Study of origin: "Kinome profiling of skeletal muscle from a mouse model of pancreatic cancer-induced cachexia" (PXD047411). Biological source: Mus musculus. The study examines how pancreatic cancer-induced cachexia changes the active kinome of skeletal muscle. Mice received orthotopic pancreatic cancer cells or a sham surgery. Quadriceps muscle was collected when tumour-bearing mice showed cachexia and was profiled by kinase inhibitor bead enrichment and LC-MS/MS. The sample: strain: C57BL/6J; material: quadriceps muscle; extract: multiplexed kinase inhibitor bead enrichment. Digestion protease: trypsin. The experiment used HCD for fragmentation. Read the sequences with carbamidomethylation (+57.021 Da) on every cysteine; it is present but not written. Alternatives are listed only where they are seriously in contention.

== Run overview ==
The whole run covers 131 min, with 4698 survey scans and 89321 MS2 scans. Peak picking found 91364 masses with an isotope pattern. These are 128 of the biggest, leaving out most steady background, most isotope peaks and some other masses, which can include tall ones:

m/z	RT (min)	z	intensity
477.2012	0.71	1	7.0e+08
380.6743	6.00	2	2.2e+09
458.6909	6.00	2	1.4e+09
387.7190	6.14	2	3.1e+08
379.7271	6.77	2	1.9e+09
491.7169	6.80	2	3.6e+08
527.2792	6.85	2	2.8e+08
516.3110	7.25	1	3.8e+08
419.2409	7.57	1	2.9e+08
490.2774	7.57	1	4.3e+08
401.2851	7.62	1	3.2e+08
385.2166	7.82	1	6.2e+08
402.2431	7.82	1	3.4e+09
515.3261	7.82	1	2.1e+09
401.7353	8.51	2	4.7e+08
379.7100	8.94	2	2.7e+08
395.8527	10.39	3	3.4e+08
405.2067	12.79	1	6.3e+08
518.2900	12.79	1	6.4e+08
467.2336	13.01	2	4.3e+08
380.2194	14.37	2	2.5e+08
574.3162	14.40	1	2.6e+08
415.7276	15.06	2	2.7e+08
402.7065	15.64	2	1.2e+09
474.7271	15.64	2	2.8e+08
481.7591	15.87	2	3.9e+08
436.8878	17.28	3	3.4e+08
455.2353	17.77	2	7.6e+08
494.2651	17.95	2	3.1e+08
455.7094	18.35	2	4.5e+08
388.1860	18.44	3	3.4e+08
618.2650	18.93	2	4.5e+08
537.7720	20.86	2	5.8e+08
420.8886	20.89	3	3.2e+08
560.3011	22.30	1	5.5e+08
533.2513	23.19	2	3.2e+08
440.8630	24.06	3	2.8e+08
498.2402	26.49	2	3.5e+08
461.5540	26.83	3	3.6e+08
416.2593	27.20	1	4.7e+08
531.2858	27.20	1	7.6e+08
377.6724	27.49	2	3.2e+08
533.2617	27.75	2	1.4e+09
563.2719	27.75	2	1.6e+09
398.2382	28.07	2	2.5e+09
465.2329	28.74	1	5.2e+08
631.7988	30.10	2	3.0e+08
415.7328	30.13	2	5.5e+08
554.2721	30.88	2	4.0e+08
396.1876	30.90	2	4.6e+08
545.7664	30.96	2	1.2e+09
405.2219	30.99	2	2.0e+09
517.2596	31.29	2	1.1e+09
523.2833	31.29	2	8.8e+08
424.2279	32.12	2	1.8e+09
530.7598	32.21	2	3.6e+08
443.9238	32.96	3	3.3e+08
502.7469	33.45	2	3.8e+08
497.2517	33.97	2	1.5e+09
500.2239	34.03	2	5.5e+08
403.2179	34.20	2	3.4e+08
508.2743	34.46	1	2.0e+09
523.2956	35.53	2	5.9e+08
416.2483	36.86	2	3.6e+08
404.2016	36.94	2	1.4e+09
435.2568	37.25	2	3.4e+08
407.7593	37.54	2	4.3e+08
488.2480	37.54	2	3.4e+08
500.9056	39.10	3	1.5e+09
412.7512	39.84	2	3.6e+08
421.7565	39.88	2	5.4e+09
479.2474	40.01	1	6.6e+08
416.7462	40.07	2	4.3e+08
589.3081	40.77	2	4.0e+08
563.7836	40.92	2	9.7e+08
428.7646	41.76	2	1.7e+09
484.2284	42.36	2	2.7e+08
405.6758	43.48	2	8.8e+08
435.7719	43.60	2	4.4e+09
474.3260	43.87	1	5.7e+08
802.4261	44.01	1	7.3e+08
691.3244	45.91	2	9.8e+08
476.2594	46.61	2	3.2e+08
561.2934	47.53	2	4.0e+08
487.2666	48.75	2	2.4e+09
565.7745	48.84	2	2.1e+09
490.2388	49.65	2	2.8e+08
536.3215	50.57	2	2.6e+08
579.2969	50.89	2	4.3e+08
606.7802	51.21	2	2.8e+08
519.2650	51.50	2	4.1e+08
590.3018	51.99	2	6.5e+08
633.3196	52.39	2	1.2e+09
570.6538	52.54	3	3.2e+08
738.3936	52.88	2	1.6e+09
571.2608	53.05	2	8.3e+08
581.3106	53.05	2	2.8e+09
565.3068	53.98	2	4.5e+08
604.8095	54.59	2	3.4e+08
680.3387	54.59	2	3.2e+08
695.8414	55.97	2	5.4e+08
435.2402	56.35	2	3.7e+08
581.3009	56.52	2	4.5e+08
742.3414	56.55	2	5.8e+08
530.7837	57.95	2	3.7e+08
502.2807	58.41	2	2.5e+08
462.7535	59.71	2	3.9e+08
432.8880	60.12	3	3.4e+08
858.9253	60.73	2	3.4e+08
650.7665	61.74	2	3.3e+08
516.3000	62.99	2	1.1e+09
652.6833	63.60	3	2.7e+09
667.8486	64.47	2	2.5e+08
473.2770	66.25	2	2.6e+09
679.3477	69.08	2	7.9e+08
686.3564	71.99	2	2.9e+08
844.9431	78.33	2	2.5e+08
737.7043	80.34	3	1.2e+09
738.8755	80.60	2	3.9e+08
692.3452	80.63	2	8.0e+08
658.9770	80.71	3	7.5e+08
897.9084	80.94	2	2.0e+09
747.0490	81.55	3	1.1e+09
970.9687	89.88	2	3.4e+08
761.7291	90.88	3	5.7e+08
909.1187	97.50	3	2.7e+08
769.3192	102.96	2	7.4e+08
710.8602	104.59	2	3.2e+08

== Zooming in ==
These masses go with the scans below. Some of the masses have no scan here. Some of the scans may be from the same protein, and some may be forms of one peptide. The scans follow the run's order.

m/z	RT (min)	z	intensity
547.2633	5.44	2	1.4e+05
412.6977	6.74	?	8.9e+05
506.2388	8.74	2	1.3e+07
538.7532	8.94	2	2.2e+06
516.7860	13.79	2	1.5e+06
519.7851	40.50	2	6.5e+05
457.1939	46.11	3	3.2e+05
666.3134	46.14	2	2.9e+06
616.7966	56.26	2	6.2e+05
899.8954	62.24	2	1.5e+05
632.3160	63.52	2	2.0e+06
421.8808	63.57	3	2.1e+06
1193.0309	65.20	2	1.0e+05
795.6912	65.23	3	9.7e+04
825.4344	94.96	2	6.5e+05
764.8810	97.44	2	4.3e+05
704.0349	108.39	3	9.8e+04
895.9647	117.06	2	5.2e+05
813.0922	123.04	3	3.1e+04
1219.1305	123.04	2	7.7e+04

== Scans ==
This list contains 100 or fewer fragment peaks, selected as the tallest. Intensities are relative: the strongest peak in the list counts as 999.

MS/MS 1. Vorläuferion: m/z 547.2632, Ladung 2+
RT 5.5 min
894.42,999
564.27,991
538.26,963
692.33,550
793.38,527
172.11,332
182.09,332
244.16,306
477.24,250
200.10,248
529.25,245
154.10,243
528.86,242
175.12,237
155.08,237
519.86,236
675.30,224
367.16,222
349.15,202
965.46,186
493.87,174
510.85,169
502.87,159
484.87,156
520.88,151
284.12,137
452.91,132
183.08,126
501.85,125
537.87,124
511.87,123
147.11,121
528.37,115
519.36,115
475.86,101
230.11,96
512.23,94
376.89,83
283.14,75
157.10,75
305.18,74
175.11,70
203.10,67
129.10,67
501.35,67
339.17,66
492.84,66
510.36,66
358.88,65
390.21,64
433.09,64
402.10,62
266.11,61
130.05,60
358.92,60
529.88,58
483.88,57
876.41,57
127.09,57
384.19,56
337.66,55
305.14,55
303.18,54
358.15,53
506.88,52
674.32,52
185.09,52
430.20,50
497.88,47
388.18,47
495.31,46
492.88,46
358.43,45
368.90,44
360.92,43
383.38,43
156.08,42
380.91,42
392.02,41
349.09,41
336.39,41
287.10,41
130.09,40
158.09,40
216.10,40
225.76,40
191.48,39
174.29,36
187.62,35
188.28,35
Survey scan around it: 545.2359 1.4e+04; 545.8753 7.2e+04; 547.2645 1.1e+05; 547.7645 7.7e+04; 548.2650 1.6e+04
Proposed peptide: QATTQSSSQR
Certainty: 99%
Other candidates: none
Protein: Myomesin 2 (Myom2, Q14BI5)
Fragment assignments: {"158.09": "y1-NH3", "172.11": "a2", "175.11": "int TT-CO", "175.12": "y1", "182.09": "b2-H2O", "183.08": "b2-NH3", "185.09": "int TT-H2O", "200.10": "b2", "203.10": "int TT", "216.10": "int QS", "230.11": "int TQ", "283.14": "b3-H2O", "284.12": "b3-NH3", "303.18": "y2", "337.66": "y6-H2O++", "384.19": "b4-H2O", "388.18": "y7-H2O++", "390.21": "y3", "477.24": "y4", "538.26": "prec-H2O++", "564.27": "y5", "674.32": "y6-H2O", "675.30": "y6-NH3", "692.33": "y6", "793.38": "y7", "876.41": "y8-H2O", "894.42": "y8", "965.46": "y9"}

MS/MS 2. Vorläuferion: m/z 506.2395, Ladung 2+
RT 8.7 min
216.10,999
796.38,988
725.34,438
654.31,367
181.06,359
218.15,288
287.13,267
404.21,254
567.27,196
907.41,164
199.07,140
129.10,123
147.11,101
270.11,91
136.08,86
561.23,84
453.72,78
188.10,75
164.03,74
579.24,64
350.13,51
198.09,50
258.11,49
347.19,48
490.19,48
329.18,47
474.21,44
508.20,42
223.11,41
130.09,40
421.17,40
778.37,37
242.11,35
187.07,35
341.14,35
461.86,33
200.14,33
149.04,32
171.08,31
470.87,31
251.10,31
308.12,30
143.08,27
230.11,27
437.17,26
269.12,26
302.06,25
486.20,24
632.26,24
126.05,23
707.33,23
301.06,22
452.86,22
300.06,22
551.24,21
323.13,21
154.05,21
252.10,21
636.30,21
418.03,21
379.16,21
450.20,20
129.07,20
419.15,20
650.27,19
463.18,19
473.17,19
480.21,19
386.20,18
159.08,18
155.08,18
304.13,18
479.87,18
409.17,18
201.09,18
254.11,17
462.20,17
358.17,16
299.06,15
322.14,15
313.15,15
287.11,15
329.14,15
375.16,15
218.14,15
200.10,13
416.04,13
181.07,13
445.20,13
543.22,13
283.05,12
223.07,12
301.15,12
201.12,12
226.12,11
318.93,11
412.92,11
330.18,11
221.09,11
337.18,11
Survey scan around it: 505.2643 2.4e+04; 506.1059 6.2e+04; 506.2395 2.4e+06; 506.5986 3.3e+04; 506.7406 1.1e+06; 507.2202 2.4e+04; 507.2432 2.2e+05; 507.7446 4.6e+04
Proposed peptide: SQAASYGEAK
Certainty: 99%
Other candidates: none
Protein: Myomesin 2 (Myom2, Q14BI5)
Fragment assignments: {"129.10": "y1-H2O", "130.09": "y1-NH3", "136.08": "Y immonium", "143.08": "int AA", "147.11": "y1", "159.08": "int AS", "187.07": "int GE", "188.10": "a2", "198.09": "b2-H2O", "199.07": "b2-NH3", "200.10": "int QA", "200.14": "y2-H2O", "201.09": "int EA", "201.12": "y2-NH3", "216.10": "b2", "218.15": "y2", "221.09": "int YG", "223.11": "int SY-CO", "230.11": "int AAS", "251.10": "int SY", "258.11": "int GEA", "269.12": "b3-H2O", "270.11": "b3-NH3", "287.13": "b3", "304.13": "int ASY-H2O", "308.12": "int SYG", "322.14": "int ASY", "329.18": "y3-H2O", "341.14": "b4-NH3", "347.19": "y3", "350.13": "int YGE", "358.17": "b4", "379.16": "int ASYG", "386.20": "y4-H2O", "404.21": "y4", "421.17": "int YGEA", "437.17": "int SYGE", "445.20": "b5", "453.72": "y9-H2O++", "567.27": "y5", "636.30": "y6-H2O", "654.31": "y6", "707.33": "y7-H2O", "725.34": "y7", "778.37": "y8-H2O", "796.38": "y8", "907.41": "y9-NH3"}

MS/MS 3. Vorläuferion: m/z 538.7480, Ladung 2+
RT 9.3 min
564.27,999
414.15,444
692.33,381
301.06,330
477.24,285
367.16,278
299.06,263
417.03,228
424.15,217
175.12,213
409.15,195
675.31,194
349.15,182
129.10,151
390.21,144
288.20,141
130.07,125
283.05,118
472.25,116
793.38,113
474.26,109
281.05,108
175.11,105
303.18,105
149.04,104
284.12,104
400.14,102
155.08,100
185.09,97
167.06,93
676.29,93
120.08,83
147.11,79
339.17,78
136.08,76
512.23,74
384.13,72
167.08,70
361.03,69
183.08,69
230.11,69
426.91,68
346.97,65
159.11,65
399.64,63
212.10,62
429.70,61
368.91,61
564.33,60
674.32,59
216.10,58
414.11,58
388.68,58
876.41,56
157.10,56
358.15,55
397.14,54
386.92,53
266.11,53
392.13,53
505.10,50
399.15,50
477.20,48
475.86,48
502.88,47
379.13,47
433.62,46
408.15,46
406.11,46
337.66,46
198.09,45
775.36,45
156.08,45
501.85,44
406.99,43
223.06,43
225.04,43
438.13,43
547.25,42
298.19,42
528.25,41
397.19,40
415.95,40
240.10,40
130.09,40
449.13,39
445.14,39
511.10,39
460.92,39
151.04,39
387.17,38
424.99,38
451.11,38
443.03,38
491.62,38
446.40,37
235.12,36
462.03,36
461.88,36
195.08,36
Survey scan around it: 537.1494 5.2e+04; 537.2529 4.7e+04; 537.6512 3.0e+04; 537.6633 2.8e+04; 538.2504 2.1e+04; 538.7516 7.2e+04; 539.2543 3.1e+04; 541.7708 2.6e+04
Compared with scan 1, the neutral mass is about 17.03 Da lighter. Shared peaks include that scan's y1, y2, y3, y4, y5, y6 and y7. Shifted by that mass: scan 1's b2 to 183.08.
Proposed peptide: [-17.0265]-QATTQSSSQR
Certainty: 99%
Other candidates: none
Protein: Myomesin 2 (Myom2, Q14BI5)
Fragment assignments: {"155.08": "a2", "175.12": "y1", "183.08": "b2", "266.11": "b3-H2O", "284.12": "b3", "303.18": "y2", "337.66": "y6-H2O++", "367.16": "b4-H2O", "388.68": "y7-NH3++", "390.21": "y3", "397.19": "y7++", "477.24": "y4", "547.25": "y5-NH3", "564.27": "y5", "674.32": "y6-H2O", "675.31": "y6-NH3", "692.33": "y6", "775.36": "y7-H2O", "793.38": "y7"}

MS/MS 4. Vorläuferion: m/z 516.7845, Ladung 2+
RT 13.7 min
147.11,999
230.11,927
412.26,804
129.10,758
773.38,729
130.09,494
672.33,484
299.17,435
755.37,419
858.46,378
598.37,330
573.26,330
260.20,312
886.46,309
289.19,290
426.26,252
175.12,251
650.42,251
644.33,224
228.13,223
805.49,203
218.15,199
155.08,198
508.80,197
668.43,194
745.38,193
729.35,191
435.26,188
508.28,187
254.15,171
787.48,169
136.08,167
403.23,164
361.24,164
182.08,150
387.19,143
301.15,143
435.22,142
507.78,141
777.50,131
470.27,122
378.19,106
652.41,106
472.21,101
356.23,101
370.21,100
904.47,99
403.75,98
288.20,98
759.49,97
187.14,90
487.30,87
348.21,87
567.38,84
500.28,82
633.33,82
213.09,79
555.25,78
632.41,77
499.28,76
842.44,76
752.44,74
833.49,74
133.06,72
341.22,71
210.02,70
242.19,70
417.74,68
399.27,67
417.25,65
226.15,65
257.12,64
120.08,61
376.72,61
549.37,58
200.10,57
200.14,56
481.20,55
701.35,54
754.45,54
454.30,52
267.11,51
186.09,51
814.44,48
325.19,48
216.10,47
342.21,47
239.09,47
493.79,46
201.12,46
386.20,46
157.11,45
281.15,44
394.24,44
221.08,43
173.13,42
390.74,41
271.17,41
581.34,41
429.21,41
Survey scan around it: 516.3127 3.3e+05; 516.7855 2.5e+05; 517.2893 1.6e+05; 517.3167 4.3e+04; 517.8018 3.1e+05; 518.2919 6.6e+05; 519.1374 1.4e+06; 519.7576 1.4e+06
Proposed peptide: REGETVTLK
Certainty: 98%
Other candidates: none
Protein: Myomesin 2 (Myom2, Q14BI5)
Fragment assignments: {"129.10": "y1-H2O", "130.09": "y1-NH3", "147.11": "y1", "242.19": "y2-H2O", "260.20": "y2", "361.24": "y3", "378.19": "b7-H2O++", "387.19": "b7++", "435.22": "b8-NH3++", "472.21": "b4", "507.78": "prec-H2O++", "555.25": "b5-H2O", "573.26": "b5", "644.33": "a6", "672.33": "b6", "745.38": "a7", "755.37": "b7-H2O", "773.38": "b7", "858.46": "a8", "886.46": "b8"}

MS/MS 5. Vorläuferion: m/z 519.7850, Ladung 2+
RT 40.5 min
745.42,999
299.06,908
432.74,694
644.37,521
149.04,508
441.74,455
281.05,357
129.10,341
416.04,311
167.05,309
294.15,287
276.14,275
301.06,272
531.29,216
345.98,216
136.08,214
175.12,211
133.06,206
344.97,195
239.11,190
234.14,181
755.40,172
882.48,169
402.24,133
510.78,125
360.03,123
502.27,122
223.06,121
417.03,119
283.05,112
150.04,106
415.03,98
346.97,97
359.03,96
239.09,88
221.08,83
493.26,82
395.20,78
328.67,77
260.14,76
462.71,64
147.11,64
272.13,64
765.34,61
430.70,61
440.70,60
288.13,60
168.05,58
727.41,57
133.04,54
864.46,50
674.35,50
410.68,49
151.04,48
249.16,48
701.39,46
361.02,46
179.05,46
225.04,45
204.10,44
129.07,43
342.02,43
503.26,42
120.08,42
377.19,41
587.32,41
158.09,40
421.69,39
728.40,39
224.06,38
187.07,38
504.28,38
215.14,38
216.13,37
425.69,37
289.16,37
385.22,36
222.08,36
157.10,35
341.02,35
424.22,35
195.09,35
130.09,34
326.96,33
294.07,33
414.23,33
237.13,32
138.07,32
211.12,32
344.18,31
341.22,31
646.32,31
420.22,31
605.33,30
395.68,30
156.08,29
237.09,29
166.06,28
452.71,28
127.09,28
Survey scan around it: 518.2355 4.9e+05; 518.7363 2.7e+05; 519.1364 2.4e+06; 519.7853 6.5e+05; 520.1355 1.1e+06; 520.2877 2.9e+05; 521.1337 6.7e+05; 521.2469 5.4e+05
Proposed peptide: GVHTLEINR
Certainty: 99%
Other candidates: none
Protein: Myomesin 2 (Myom2, Q14BI5)
Fragment assignments: {"129.10": "a2", "157.10": "b2", "158.09": "y1-NH3", "175.12": "y1", "272.13": "y2-NH3", "276.14": "b3-H2O", "289.16": "y2", "294.15": "b3", "344.18": "int TLE", "377.19": "b4-H2O", "385.22": "y3-NH3", "395.20": "b4", "402.24": "y3", "441.74": "y7++", "510.78": "prec-H2O++", "531.29": "y4", "644.37": "y5", "727.41": "y6-H2O", "728.40": "y6-NH3", "745.42": "y6", "882.48": "y7"}

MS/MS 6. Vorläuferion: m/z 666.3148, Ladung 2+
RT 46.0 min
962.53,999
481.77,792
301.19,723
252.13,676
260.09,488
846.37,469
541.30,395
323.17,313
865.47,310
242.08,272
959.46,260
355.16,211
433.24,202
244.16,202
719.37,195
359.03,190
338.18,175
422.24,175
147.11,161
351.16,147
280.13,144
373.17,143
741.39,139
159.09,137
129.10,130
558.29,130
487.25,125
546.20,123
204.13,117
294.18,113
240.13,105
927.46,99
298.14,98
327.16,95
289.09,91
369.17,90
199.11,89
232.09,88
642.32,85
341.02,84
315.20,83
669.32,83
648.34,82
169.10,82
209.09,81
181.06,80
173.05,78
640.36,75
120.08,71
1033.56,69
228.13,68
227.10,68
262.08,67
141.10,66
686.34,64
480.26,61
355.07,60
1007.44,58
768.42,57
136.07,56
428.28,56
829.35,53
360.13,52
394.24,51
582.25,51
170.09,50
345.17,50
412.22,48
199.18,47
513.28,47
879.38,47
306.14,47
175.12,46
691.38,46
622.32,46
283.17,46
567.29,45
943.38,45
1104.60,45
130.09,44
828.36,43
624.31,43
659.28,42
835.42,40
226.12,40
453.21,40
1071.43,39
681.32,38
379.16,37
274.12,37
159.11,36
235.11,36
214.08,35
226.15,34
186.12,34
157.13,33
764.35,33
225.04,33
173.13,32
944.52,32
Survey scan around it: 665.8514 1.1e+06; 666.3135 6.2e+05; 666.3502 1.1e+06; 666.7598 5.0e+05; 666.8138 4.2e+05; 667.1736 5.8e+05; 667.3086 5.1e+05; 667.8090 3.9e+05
Proposed peptide: DGSLICQAGEPGK
Certainty: 99%
Other candidates: none
Protein: Myomesin 2 (Myom2, Q14BI5)
Fragment assignments: {"129.10": "y1-H2O", "130.09": "y1-NH3", "147.11": "y1", "173.05": "b2", "186.12": "y2-H2O", "204.13": "y2", "232.09": "a3", "242.08": "b3-H2O", "260.09": "b3", "283.17": "y3-H2O", "301.19": "y3", "345.17": "a4", "355.16": "b4-H2O", "360.13": "int CQA", "373.17": "b4", "412.22": "y4-H2O", "487.25": "y5", "558.29": "y6", "669.32": "y7-NH3", "686.34": "y7", "828.36": "b8-NH3", "829.35": "y8-NH3", "846.37": "y8", "959.46": "y9"}
Probable co-eluting peptide: NM[+15.9949]QDM[+15.9949]VEDYR, charge 2, m/z 666.76; its peaks: y1 175.12, b2 262.08, y2 338.18, y3 453.21, y4 582.25, y5 681.32, y7 943.38, y8 1071.43

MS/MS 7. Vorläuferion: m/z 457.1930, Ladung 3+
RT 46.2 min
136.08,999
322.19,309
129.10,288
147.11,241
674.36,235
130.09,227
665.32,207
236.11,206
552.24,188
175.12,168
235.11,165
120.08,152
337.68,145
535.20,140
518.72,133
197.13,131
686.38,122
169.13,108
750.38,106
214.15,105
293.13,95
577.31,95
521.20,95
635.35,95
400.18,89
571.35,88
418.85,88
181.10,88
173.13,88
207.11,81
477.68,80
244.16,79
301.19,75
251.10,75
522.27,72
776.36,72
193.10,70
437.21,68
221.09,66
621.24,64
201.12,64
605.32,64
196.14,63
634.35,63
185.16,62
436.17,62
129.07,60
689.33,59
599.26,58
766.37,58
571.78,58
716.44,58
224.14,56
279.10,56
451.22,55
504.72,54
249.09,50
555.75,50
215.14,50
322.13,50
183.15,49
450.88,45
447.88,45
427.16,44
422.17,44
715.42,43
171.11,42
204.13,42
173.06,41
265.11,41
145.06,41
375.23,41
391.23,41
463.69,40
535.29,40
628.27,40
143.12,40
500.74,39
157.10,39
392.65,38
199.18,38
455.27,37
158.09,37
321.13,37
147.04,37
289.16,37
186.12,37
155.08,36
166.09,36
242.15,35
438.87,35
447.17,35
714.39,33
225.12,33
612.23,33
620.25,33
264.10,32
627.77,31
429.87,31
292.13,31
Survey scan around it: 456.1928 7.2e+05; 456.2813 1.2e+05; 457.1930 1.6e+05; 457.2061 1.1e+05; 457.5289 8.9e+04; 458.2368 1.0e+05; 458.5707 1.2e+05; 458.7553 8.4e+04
Proposed peptide: DGSLICQAGEPGK plus a calcium ion in place of two protons (+37.947 Da), site not determined
Certainty: 40%
Other candidates: none
Protein: Myomesin 2 (Myom2, Q14BI5), if the peptide is right
Fragment assignments: {"129.10": "y1-H2O", "130.09": "y1-NH3", "145.06": "a2", "147.11": "y1", "173.06": "b2", "186.12": "y2-H2O", "204.13": "y2", "301.19": "y3", "418.85": "y12+++", "555.75": "y10++", "599.26": "y11++", "627.77": "y12++", "628.27": "b6-H2O"}

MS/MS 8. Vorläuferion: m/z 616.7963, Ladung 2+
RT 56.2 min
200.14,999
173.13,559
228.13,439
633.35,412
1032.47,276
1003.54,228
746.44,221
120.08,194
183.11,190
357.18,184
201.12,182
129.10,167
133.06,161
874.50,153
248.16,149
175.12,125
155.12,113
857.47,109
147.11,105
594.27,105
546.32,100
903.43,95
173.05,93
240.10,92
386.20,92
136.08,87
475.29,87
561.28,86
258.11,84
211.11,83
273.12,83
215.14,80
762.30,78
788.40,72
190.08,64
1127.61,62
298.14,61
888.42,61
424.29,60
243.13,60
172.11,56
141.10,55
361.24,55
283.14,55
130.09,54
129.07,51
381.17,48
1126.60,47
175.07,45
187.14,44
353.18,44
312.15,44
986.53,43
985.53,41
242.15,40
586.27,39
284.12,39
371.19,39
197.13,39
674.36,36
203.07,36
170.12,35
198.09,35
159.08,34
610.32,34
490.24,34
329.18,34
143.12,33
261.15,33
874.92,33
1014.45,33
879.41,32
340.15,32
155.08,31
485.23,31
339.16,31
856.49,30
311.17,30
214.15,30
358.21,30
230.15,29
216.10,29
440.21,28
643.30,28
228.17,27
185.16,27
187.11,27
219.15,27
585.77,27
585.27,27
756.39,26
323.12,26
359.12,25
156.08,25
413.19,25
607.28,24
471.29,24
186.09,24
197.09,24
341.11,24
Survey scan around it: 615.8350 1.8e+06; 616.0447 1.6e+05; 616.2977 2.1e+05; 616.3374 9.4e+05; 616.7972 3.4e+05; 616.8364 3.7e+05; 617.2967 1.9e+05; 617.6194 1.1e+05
Proposed peptide: TVEDNLAWER
Certainty: 99%
Other candidates: none
Protein: Myomesin 2 (Myom2, Q14BI5)
Fragment assignments: {"173.13": "a2", "175.12": "y1", "183.11": "b2-H2O", "201.12": "b2", "312.15": "b3-H2O", "490.24": "y3", "561.28": "y4", "674.36": "y5", "788.40": "y6", "903.43": "y7", "1014.45": "y8-H2O", "1032.47": "y8"}

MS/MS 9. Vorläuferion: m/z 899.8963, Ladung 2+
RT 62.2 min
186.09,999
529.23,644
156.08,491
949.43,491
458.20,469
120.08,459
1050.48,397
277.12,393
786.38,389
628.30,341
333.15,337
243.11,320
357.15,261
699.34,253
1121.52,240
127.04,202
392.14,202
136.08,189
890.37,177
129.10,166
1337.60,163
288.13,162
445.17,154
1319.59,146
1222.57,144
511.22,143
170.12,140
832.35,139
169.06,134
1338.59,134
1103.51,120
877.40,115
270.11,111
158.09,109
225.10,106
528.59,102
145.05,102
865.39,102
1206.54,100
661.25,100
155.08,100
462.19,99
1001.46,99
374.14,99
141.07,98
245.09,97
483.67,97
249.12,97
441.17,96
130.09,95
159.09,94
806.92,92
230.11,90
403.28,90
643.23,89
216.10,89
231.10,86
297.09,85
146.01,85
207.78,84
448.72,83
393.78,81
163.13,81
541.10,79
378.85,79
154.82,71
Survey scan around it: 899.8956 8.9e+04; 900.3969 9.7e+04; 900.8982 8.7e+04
Proposed peptide: ANFEDTATYSAVATNSH
Certainty: 99%
Other candidates: none
Protein: Myomesin 2 (Myom2, Q14BI5)
Fragment assignments: {"120.08": "F immonium", "136.08": "Y immonium", "156.08": "y1", "158.09": "a2", "169.06": "b2-NH3", "186.09": "b2", "216.10": "int TN", "225.10": "y2-H2O", "243.11": "y2", "249.12": "int FE-CO", "277.12": "int FE", "333.15": "b3", "357.15": "y3", "374.14": "int FED-H2O", "392.14": "int FED", "441.17": "y4-NH3", "445.17": "b4-NH3", "458.20": "y4", "462.19": "b4", "511.22": "y5-H2O", "529.23": "y5", "628.30": "y6", "661.25": "b6-NH3", "699.34": "y7", "786.38": "y8", "832.35": "b8-H2O", "949.43": "y9", "1050.48": "y10", "1103.51": "y11-H2O", "1121.52": "y11", "1222.57": "y12", "1319.59": "y13-H2O", "1337.60": "y13"}

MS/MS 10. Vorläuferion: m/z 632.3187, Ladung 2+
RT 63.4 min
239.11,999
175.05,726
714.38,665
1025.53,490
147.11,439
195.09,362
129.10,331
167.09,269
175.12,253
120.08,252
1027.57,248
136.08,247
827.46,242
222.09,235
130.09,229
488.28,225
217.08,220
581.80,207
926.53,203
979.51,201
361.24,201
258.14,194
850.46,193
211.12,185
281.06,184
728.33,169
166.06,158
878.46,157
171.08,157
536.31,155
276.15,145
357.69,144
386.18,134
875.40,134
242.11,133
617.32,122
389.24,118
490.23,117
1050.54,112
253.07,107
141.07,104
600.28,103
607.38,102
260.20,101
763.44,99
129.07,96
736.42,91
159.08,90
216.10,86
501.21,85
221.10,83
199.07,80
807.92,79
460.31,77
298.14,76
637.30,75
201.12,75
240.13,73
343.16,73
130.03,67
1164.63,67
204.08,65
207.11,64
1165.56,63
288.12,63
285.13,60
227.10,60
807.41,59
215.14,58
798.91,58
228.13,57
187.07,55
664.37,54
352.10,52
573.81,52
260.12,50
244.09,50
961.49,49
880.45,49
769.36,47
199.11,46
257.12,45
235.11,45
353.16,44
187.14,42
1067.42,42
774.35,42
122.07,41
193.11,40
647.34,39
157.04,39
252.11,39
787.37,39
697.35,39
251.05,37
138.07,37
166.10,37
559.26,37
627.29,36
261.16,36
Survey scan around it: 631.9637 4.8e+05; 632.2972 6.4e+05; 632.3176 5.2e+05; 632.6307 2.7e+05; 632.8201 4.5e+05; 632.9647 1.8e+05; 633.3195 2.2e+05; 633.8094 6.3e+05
Proposed peptide: THFDVQFLEK
Certainty: 99%
Other candidates: none
Protein: Myomesin 2 (Myom2, Q14BI5)
Fragment assignments: {"120.08": "F immonium", "129.10": "y1-H2O", "130.09": "y1-NH3", "147.11": "y1", "211.12": "a2", "221.10": "b2-H2O", "239.11": "b2", "258.14": "y2-H2O", "276.15": "y2", "343.16": "int DVQ", "386.18": "b3", "389.24": "y3", "490.23": "int FDVQ", "501.21": "b4", "536.31": "y4", "581.80": "y9++", "600.28": "b5", "647.34": "y5-NH3", "664.37": "y5", "728.33": "b6", "875.40": "b7", "878.46": "y7", "1025.53": "y8"}

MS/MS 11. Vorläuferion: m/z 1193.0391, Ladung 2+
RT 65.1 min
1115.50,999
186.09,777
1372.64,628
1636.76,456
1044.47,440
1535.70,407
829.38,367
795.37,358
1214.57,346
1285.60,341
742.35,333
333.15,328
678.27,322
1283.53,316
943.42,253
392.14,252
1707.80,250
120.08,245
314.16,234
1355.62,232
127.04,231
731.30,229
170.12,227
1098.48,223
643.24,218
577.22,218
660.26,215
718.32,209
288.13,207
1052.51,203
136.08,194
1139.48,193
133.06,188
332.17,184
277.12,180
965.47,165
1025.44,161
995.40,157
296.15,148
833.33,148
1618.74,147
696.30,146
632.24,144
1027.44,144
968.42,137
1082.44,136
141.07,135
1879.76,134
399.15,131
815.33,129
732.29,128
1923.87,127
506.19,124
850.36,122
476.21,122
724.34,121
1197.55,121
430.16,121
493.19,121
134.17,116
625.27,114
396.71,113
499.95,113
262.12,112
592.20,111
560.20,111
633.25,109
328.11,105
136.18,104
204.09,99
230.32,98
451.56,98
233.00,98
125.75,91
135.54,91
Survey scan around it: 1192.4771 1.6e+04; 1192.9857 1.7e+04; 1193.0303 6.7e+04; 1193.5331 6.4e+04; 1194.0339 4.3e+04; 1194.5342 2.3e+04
Relative to scan 9, this peptide measures about 586.29 Da heavier. Shared peaks include scan 9's b2 and b3. Moved by the same mass: scan 9's y1 to 742.35 (y7 here), y2 to 829.38 (y8 here), y3 to 943.42 (y9 here), y4 to 1044.47 (y10 here), y5 to 1115.50 (y11 here).
Proposed peptide: ANFEDTATYSAVATNSHGQVSTN
Certainty: 90%
Other candidates: none
Protein: Myomesin 2 (Myom2, Q14BI5)
Fragment assignments: {"120.08": "F immonium", "133.06": "y1", "136.08": "Y immonium", "186.09": "b2", "262.12": "int NF", "277.12": "int FE", "333.15": "b3", "392.14": "int FED", "493.19": "int FEDT", "506.19": "int NFED", "560.20": "b5-NH3", "577.22": "b5", "660.26": "b6-H2O", "678.27": "b6", "724.34": "y7-H2O", "731.30": "b7-H2O", "732.29": "b7-NH3", "742.35": "y7", "829.38": "y8", "833.33": "b8-NH3", "850.36": "b8", "943.42": "y9", "995.40": "b9-H2O", "1027.44": "y10-NH3", "1044.47": "y10", "1082.44": "b10-H2O", "1098.48": "y11-NH3", "1115.50": "y11", "1197.55": "y12-NH3", "1214.57": "y12", "1285.60": "y13", "1355.62": "y14-NH3", "1372.64": "y14", "1535.70": "y15", "1618.74": "y16-H2O", "1636.76": "y16", "1707.80": "y17", "1923.87": "y19"}

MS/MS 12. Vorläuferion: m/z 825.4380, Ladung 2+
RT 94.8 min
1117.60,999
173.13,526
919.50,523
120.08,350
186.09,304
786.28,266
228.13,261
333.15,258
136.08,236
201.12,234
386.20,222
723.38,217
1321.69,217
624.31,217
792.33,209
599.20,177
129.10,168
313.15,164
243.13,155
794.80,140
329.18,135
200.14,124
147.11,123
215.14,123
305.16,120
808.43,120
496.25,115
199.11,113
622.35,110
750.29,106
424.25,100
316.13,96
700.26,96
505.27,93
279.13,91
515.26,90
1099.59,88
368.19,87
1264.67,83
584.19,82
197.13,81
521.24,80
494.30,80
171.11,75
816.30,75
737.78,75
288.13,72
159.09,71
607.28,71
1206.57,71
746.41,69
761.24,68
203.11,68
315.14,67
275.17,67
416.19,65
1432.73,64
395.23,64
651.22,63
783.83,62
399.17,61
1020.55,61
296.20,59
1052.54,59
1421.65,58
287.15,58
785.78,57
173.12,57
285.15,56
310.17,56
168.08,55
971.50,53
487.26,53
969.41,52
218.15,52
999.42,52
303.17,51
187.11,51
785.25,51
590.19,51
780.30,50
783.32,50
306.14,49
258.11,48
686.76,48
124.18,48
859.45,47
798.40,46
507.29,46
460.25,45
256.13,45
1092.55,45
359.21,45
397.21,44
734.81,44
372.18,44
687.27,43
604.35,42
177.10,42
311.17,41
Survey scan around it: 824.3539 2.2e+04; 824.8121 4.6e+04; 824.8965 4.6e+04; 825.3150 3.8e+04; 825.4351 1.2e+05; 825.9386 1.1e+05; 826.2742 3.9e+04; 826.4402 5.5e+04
Proposed peptide: TVQGFPTPVVQWYK
Certainty: 99%
Other candidates: none
Protein: Myomesin 2 (Myom2, Q14BI5)
Fragment assignments: {"120.08": "F immonium", "129.10": "y1-H2O", "136.08": "Y immonium", "147.11": "y1", "159.09": "W immonium", "171.11": "int PT-CO", "173.13": "a2", "186.09": "int QG", "197.13": "int PV", "199.11": "int PT", "200.14": "int VQ-CO", "201.12": "b2", "228.13": "int VQ", "285.15": "int VQG", "287.15": "int QW-CO", "296.20": "int PVV", "310.17": "y2", "311.17": "b3-H2O", "315.14": "int QW", "329.18": "b3", "333.15": "int QGF", "368.19": "b4-H2O", "386.20": "b4", "395.23": "int PTPV", "424.25": "int PVVQ", "460.25": "y7++", "494.30": "int PTPVV", "496.25": "y3", "515.26": "b5-H2O", "607.28": "y4-NH3", "622.35": "int PTPVVQ", "624.31": "y4", "723.38": "y5", "919.50": "y7", "1020.55": "y8", "1099.59": "y9-H2O", "1117.60": "y9", "1264.67": "y10", "1321.69": "y11", "1432.73": "y12-NH3"}

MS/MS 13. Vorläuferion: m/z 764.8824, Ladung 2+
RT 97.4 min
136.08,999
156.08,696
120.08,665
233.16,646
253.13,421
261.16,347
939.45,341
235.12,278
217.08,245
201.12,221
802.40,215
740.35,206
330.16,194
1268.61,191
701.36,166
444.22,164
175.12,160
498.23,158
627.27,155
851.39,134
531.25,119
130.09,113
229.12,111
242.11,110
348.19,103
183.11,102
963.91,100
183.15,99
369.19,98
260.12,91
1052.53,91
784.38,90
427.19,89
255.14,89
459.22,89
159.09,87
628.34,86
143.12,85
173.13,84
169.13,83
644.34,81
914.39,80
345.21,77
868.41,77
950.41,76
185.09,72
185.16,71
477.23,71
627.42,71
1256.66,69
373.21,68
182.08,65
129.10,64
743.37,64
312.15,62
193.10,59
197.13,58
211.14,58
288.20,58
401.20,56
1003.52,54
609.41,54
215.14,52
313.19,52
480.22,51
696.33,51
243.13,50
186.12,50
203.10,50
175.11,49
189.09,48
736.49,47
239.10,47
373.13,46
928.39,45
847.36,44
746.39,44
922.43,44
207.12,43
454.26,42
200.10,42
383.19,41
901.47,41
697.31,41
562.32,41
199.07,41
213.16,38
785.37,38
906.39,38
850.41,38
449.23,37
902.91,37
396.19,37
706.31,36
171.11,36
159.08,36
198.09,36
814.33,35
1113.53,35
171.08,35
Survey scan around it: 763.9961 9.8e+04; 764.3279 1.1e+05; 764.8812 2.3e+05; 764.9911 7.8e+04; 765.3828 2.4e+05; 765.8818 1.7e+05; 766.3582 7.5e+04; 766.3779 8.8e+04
Proposed peptide: FLSELAQLEENVH
Certainty: 99%
Other candidates: none
Protein: Myomesin 2 (Myom2, Q14BI5)
Fragment assignments: {"120.08": "F immonium", "156.08": "y1", "233.16": "a2", "255.14": "y2", "261.16": "b2", "313.19": "int LAQ", "348.19": "b3", "369.19": "y3", "373.13": "int EEN", "401.20": "int SELA", "449.23": "a4", "459.22": "b4-H2O", "477.23": "b4", "480.22": "y4-H2O", "498.23": "y4", "627.27": "y5", "740.35": "y6", "850.41": "y7-H2O", "851.39": "y7-NH3", "868.41": "y7", "922.43": "y8-NH3", "939.45": "y8", "1052.53": "y9", "1268.61": "y11"}

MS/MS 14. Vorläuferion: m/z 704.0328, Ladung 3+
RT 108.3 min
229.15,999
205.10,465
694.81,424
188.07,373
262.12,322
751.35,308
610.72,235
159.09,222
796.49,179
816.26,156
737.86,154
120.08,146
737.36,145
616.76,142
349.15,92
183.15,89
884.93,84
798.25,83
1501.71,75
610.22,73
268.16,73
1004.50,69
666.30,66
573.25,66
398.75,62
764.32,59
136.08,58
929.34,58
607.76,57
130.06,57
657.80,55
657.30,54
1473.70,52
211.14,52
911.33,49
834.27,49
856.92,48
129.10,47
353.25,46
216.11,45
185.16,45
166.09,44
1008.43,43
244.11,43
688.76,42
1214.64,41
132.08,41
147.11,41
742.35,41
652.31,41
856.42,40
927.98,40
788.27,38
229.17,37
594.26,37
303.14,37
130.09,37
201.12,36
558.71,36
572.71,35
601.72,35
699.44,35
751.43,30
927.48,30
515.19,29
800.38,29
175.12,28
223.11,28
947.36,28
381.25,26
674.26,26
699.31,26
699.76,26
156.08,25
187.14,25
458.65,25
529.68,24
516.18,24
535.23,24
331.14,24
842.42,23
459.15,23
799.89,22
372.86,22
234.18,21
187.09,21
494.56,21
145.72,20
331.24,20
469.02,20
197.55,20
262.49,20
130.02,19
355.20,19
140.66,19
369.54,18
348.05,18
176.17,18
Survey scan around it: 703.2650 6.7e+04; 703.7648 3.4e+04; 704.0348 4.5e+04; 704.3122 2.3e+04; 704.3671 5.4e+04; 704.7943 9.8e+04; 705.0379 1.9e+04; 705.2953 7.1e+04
Proposed peptide: YRGEEEPFHSVGLPIGLPL
Certainty: 99%
Other candidates: none
Protein: Myomesin 2 (Myom2, Q14BI5)
Fragment assignments: {"120.08": "F immonium", "136.08": "Y immonium", "211.14": "y2-H2O", "229.15": "y2", "268.16": "int GLP", "303.14": "b2-NH3", "381.25": "y4-H2O", "573.25": "b9++", "607.76": "b10-H2O++", "616.76": "b10++", "657.30": "b11-H2O++", "657.80": "b11-H2O++ iso1", "666.30": "b11++", "694.81": "b12++", "742.35": "b13-H2O++", "751.35": "b13++", "764.32": "b6", "799.89": "b14++", "800.38": "b14++ iso1", "856.42": "b15++", "856.92": "b15++ iso1", "884.93": "b16++", "1008.43": "b8", "1473.70": "a13", "1501.71": "b13"}

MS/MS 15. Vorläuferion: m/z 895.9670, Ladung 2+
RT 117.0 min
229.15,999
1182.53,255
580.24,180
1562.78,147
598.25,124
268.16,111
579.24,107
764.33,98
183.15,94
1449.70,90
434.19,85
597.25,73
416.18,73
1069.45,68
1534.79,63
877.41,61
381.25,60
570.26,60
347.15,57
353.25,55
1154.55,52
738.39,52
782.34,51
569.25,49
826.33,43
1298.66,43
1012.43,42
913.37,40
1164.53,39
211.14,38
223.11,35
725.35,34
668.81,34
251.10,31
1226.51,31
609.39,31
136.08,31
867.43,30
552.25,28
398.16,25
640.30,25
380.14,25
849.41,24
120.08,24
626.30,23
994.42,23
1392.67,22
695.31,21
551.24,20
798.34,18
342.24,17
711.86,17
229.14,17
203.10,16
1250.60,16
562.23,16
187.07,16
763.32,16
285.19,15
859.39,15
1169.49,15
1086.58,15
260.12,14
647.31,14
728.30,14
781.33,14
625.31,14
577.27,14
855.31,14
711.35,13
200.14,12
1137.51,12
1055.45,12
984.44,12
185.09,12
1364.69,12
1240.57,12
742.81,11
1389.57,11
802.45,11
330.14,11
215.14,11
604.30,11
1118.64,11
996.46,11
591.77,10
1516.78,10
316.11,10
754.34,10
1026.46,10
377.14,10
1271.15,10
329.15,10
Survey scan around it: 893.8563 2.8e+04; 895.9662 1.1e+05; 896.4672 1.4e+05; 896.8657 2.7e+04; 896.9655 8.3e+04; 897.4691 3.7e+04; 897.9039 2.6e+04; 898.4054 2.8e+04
Against scan 14, the neutral mass is about 319.16 Da lighter. Recurring here: that scan's y2. Shifted by that mass, divided by the ion's charge: scan 14's b13 to 1182.53 (b11 here), b13++ to 591.77 (b11++ here), b14++ to 640.30 (b12++ here), b16++ to 725.35 (b14++ here).
Proposed peptide: GEEEPFHSVGLPIGLPL
Certainty: 99%
Other candidates: none
Protein: Myomesin 2 (Myom2, Q14BI5)
Fragment assignments: {"120.08": "F immonium", "187.07": "b2", "211.14": "y2-H2O", "229.15": "y2", "268.16": "int GLP", "316.11": "b3", "342.24": "y3", "381.25": "y4-H2O", "591.77": "b11++", "609.39": "y6", "625.31": "int PFHSVG", "640.30": "b12++", "725.35": "b14++", "798.34": "a7", "826.33": "b7", "913.37": "b8", "984.44": "a9", "994.42": "b9-H2O", "1012.43": "b9", "1069.45": "b10", "1154.55": "a11", "1164.53": "b11-H2O", "1182.53": "b11", "1392.67": "b13", "1449.70": "b14", "1534.79": "a15", "1562.78": "b15"}

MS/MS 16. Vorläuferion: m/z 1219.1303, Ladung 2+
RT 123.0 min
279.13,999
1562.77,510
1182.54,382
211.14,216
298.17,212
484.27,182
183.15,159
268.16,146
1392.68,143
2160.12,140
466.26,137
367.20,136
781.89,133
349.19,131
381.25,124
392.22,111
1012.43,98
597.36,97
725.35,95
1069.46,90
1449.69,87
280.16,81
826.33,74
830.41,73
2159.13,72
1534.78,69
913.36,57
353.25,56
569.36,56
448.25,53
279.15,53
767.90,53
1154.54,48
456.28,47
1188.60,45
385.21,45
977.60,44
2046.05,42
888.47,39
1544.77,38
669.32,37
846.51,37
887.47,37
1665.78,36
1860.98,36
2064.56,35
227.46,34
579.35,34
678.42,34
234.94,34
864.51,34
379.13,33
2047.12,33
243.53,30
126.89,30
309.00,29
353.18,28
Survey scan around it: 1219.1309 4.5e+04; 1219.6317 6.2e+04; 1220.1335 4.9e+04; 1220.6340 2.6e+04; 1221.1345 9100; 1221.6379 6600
Compared with scan 15, this peptide measures about 646.33 Da heavier. Shared peaks include scan 15's b8, b9, b10, b11, b13, b14, b14++ and b15.
Proposed peptide: GEEEPFHSVGLPIGLPLSSVIPY
Certainty: 99%
Other candidates: none
Protein: Myomesin 2 (Myom2, Q14BI5)
Fragment assignments: {"183.15": "int LP-CO", "211.14": "int LP", "268.16": "int GLP", "279.13": "y2", "280.16": "int PLS-H2O", "298.17": "int PLS", "381.25": "int GLPI", "385.21": "int PLSS", "392.22": "y3", "484.27": "int PLSSV", "597.36": "int PLSSVI", "725.35": "b14++", "781.89": "b15++", "826.33": "b7", "830.41": "b16++", "913.36": "b8", "1012.43": "b9", "1069.46": "b10", "1154.54": "a11", "1182.54": "b11", "1392.68": "b13", "1449.69": "b14", "1534.78": "a15", "1544.77": "b15-H2O", "1562.77": "b15", "2046.05": "b20", "2159.13": "b21", "2160.12": "b21 iso1"}

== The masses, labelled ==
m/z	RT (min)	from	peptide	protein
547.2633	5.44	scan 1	QATTQSSSQR	Myom2
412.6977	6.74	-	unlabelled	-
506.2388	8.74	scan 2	SQAASYGEAK	Myom2
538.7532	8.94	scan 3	[-17.0265]-QATTQSSSQR	Myom2
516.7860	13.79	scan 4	REGETVTLK	Myom2
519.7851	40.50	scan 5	GVHTLEINR	Myom2
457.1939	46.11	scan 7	DGSLICQAGEPGK, carrying a calcium ion in place of two protons (+37.947 Da) at an undetermined site (only a guess)	Myom2, if the peptide is right
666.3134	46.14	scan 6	DGSLICQAGEPGK	Myom2
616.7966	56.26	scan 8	TVEDNLAWER	Myom2
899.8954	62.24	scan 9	ANFEDTATYSAVATNSH	Myom2
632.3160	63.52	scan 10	THFDVQFLEK	Myom2
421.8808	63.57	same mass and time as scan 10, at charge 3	THFDVQFLEK	Myom2
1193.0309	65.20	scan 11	ANFEDTATYSAVATNSHGQVSTN	Myom2
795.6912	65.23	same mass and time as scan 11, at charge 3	ANFEDTATYSAVATNSHGQVSTN	Myom2
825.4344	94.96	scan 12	TVQGFPTPVVQWYK	Myom2
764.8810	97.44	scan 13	FLSELAQLEENVH	Myom2
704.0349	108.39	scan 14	YRGEEEPFHSVGLPIGLPL	Myom2
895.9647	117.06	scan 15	GEEEPFHSVGLPIGLPL	Myom2
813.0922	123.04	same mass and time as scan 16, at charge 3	GEEEPFHSVGLPIGLPLSSVIPY	Myom2
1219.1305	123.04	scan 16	GEEEPFHSVGLPIGLPLSSVIPY	Myom2

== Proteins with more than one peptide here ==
- Scans 1, 2, 3, 4, 5, 6, 8, 9, 10, 11, 12, 13, 14, 15 and 16: 14 peptides of Myomesin 2 (Myom2, Q14BI5). These scans cover residues 37-46, 91-100, 104-116, 134-143, 176-202, 210-241, 249-283 and 290-298 of its 1463 residues. Scan 7 may belong here too.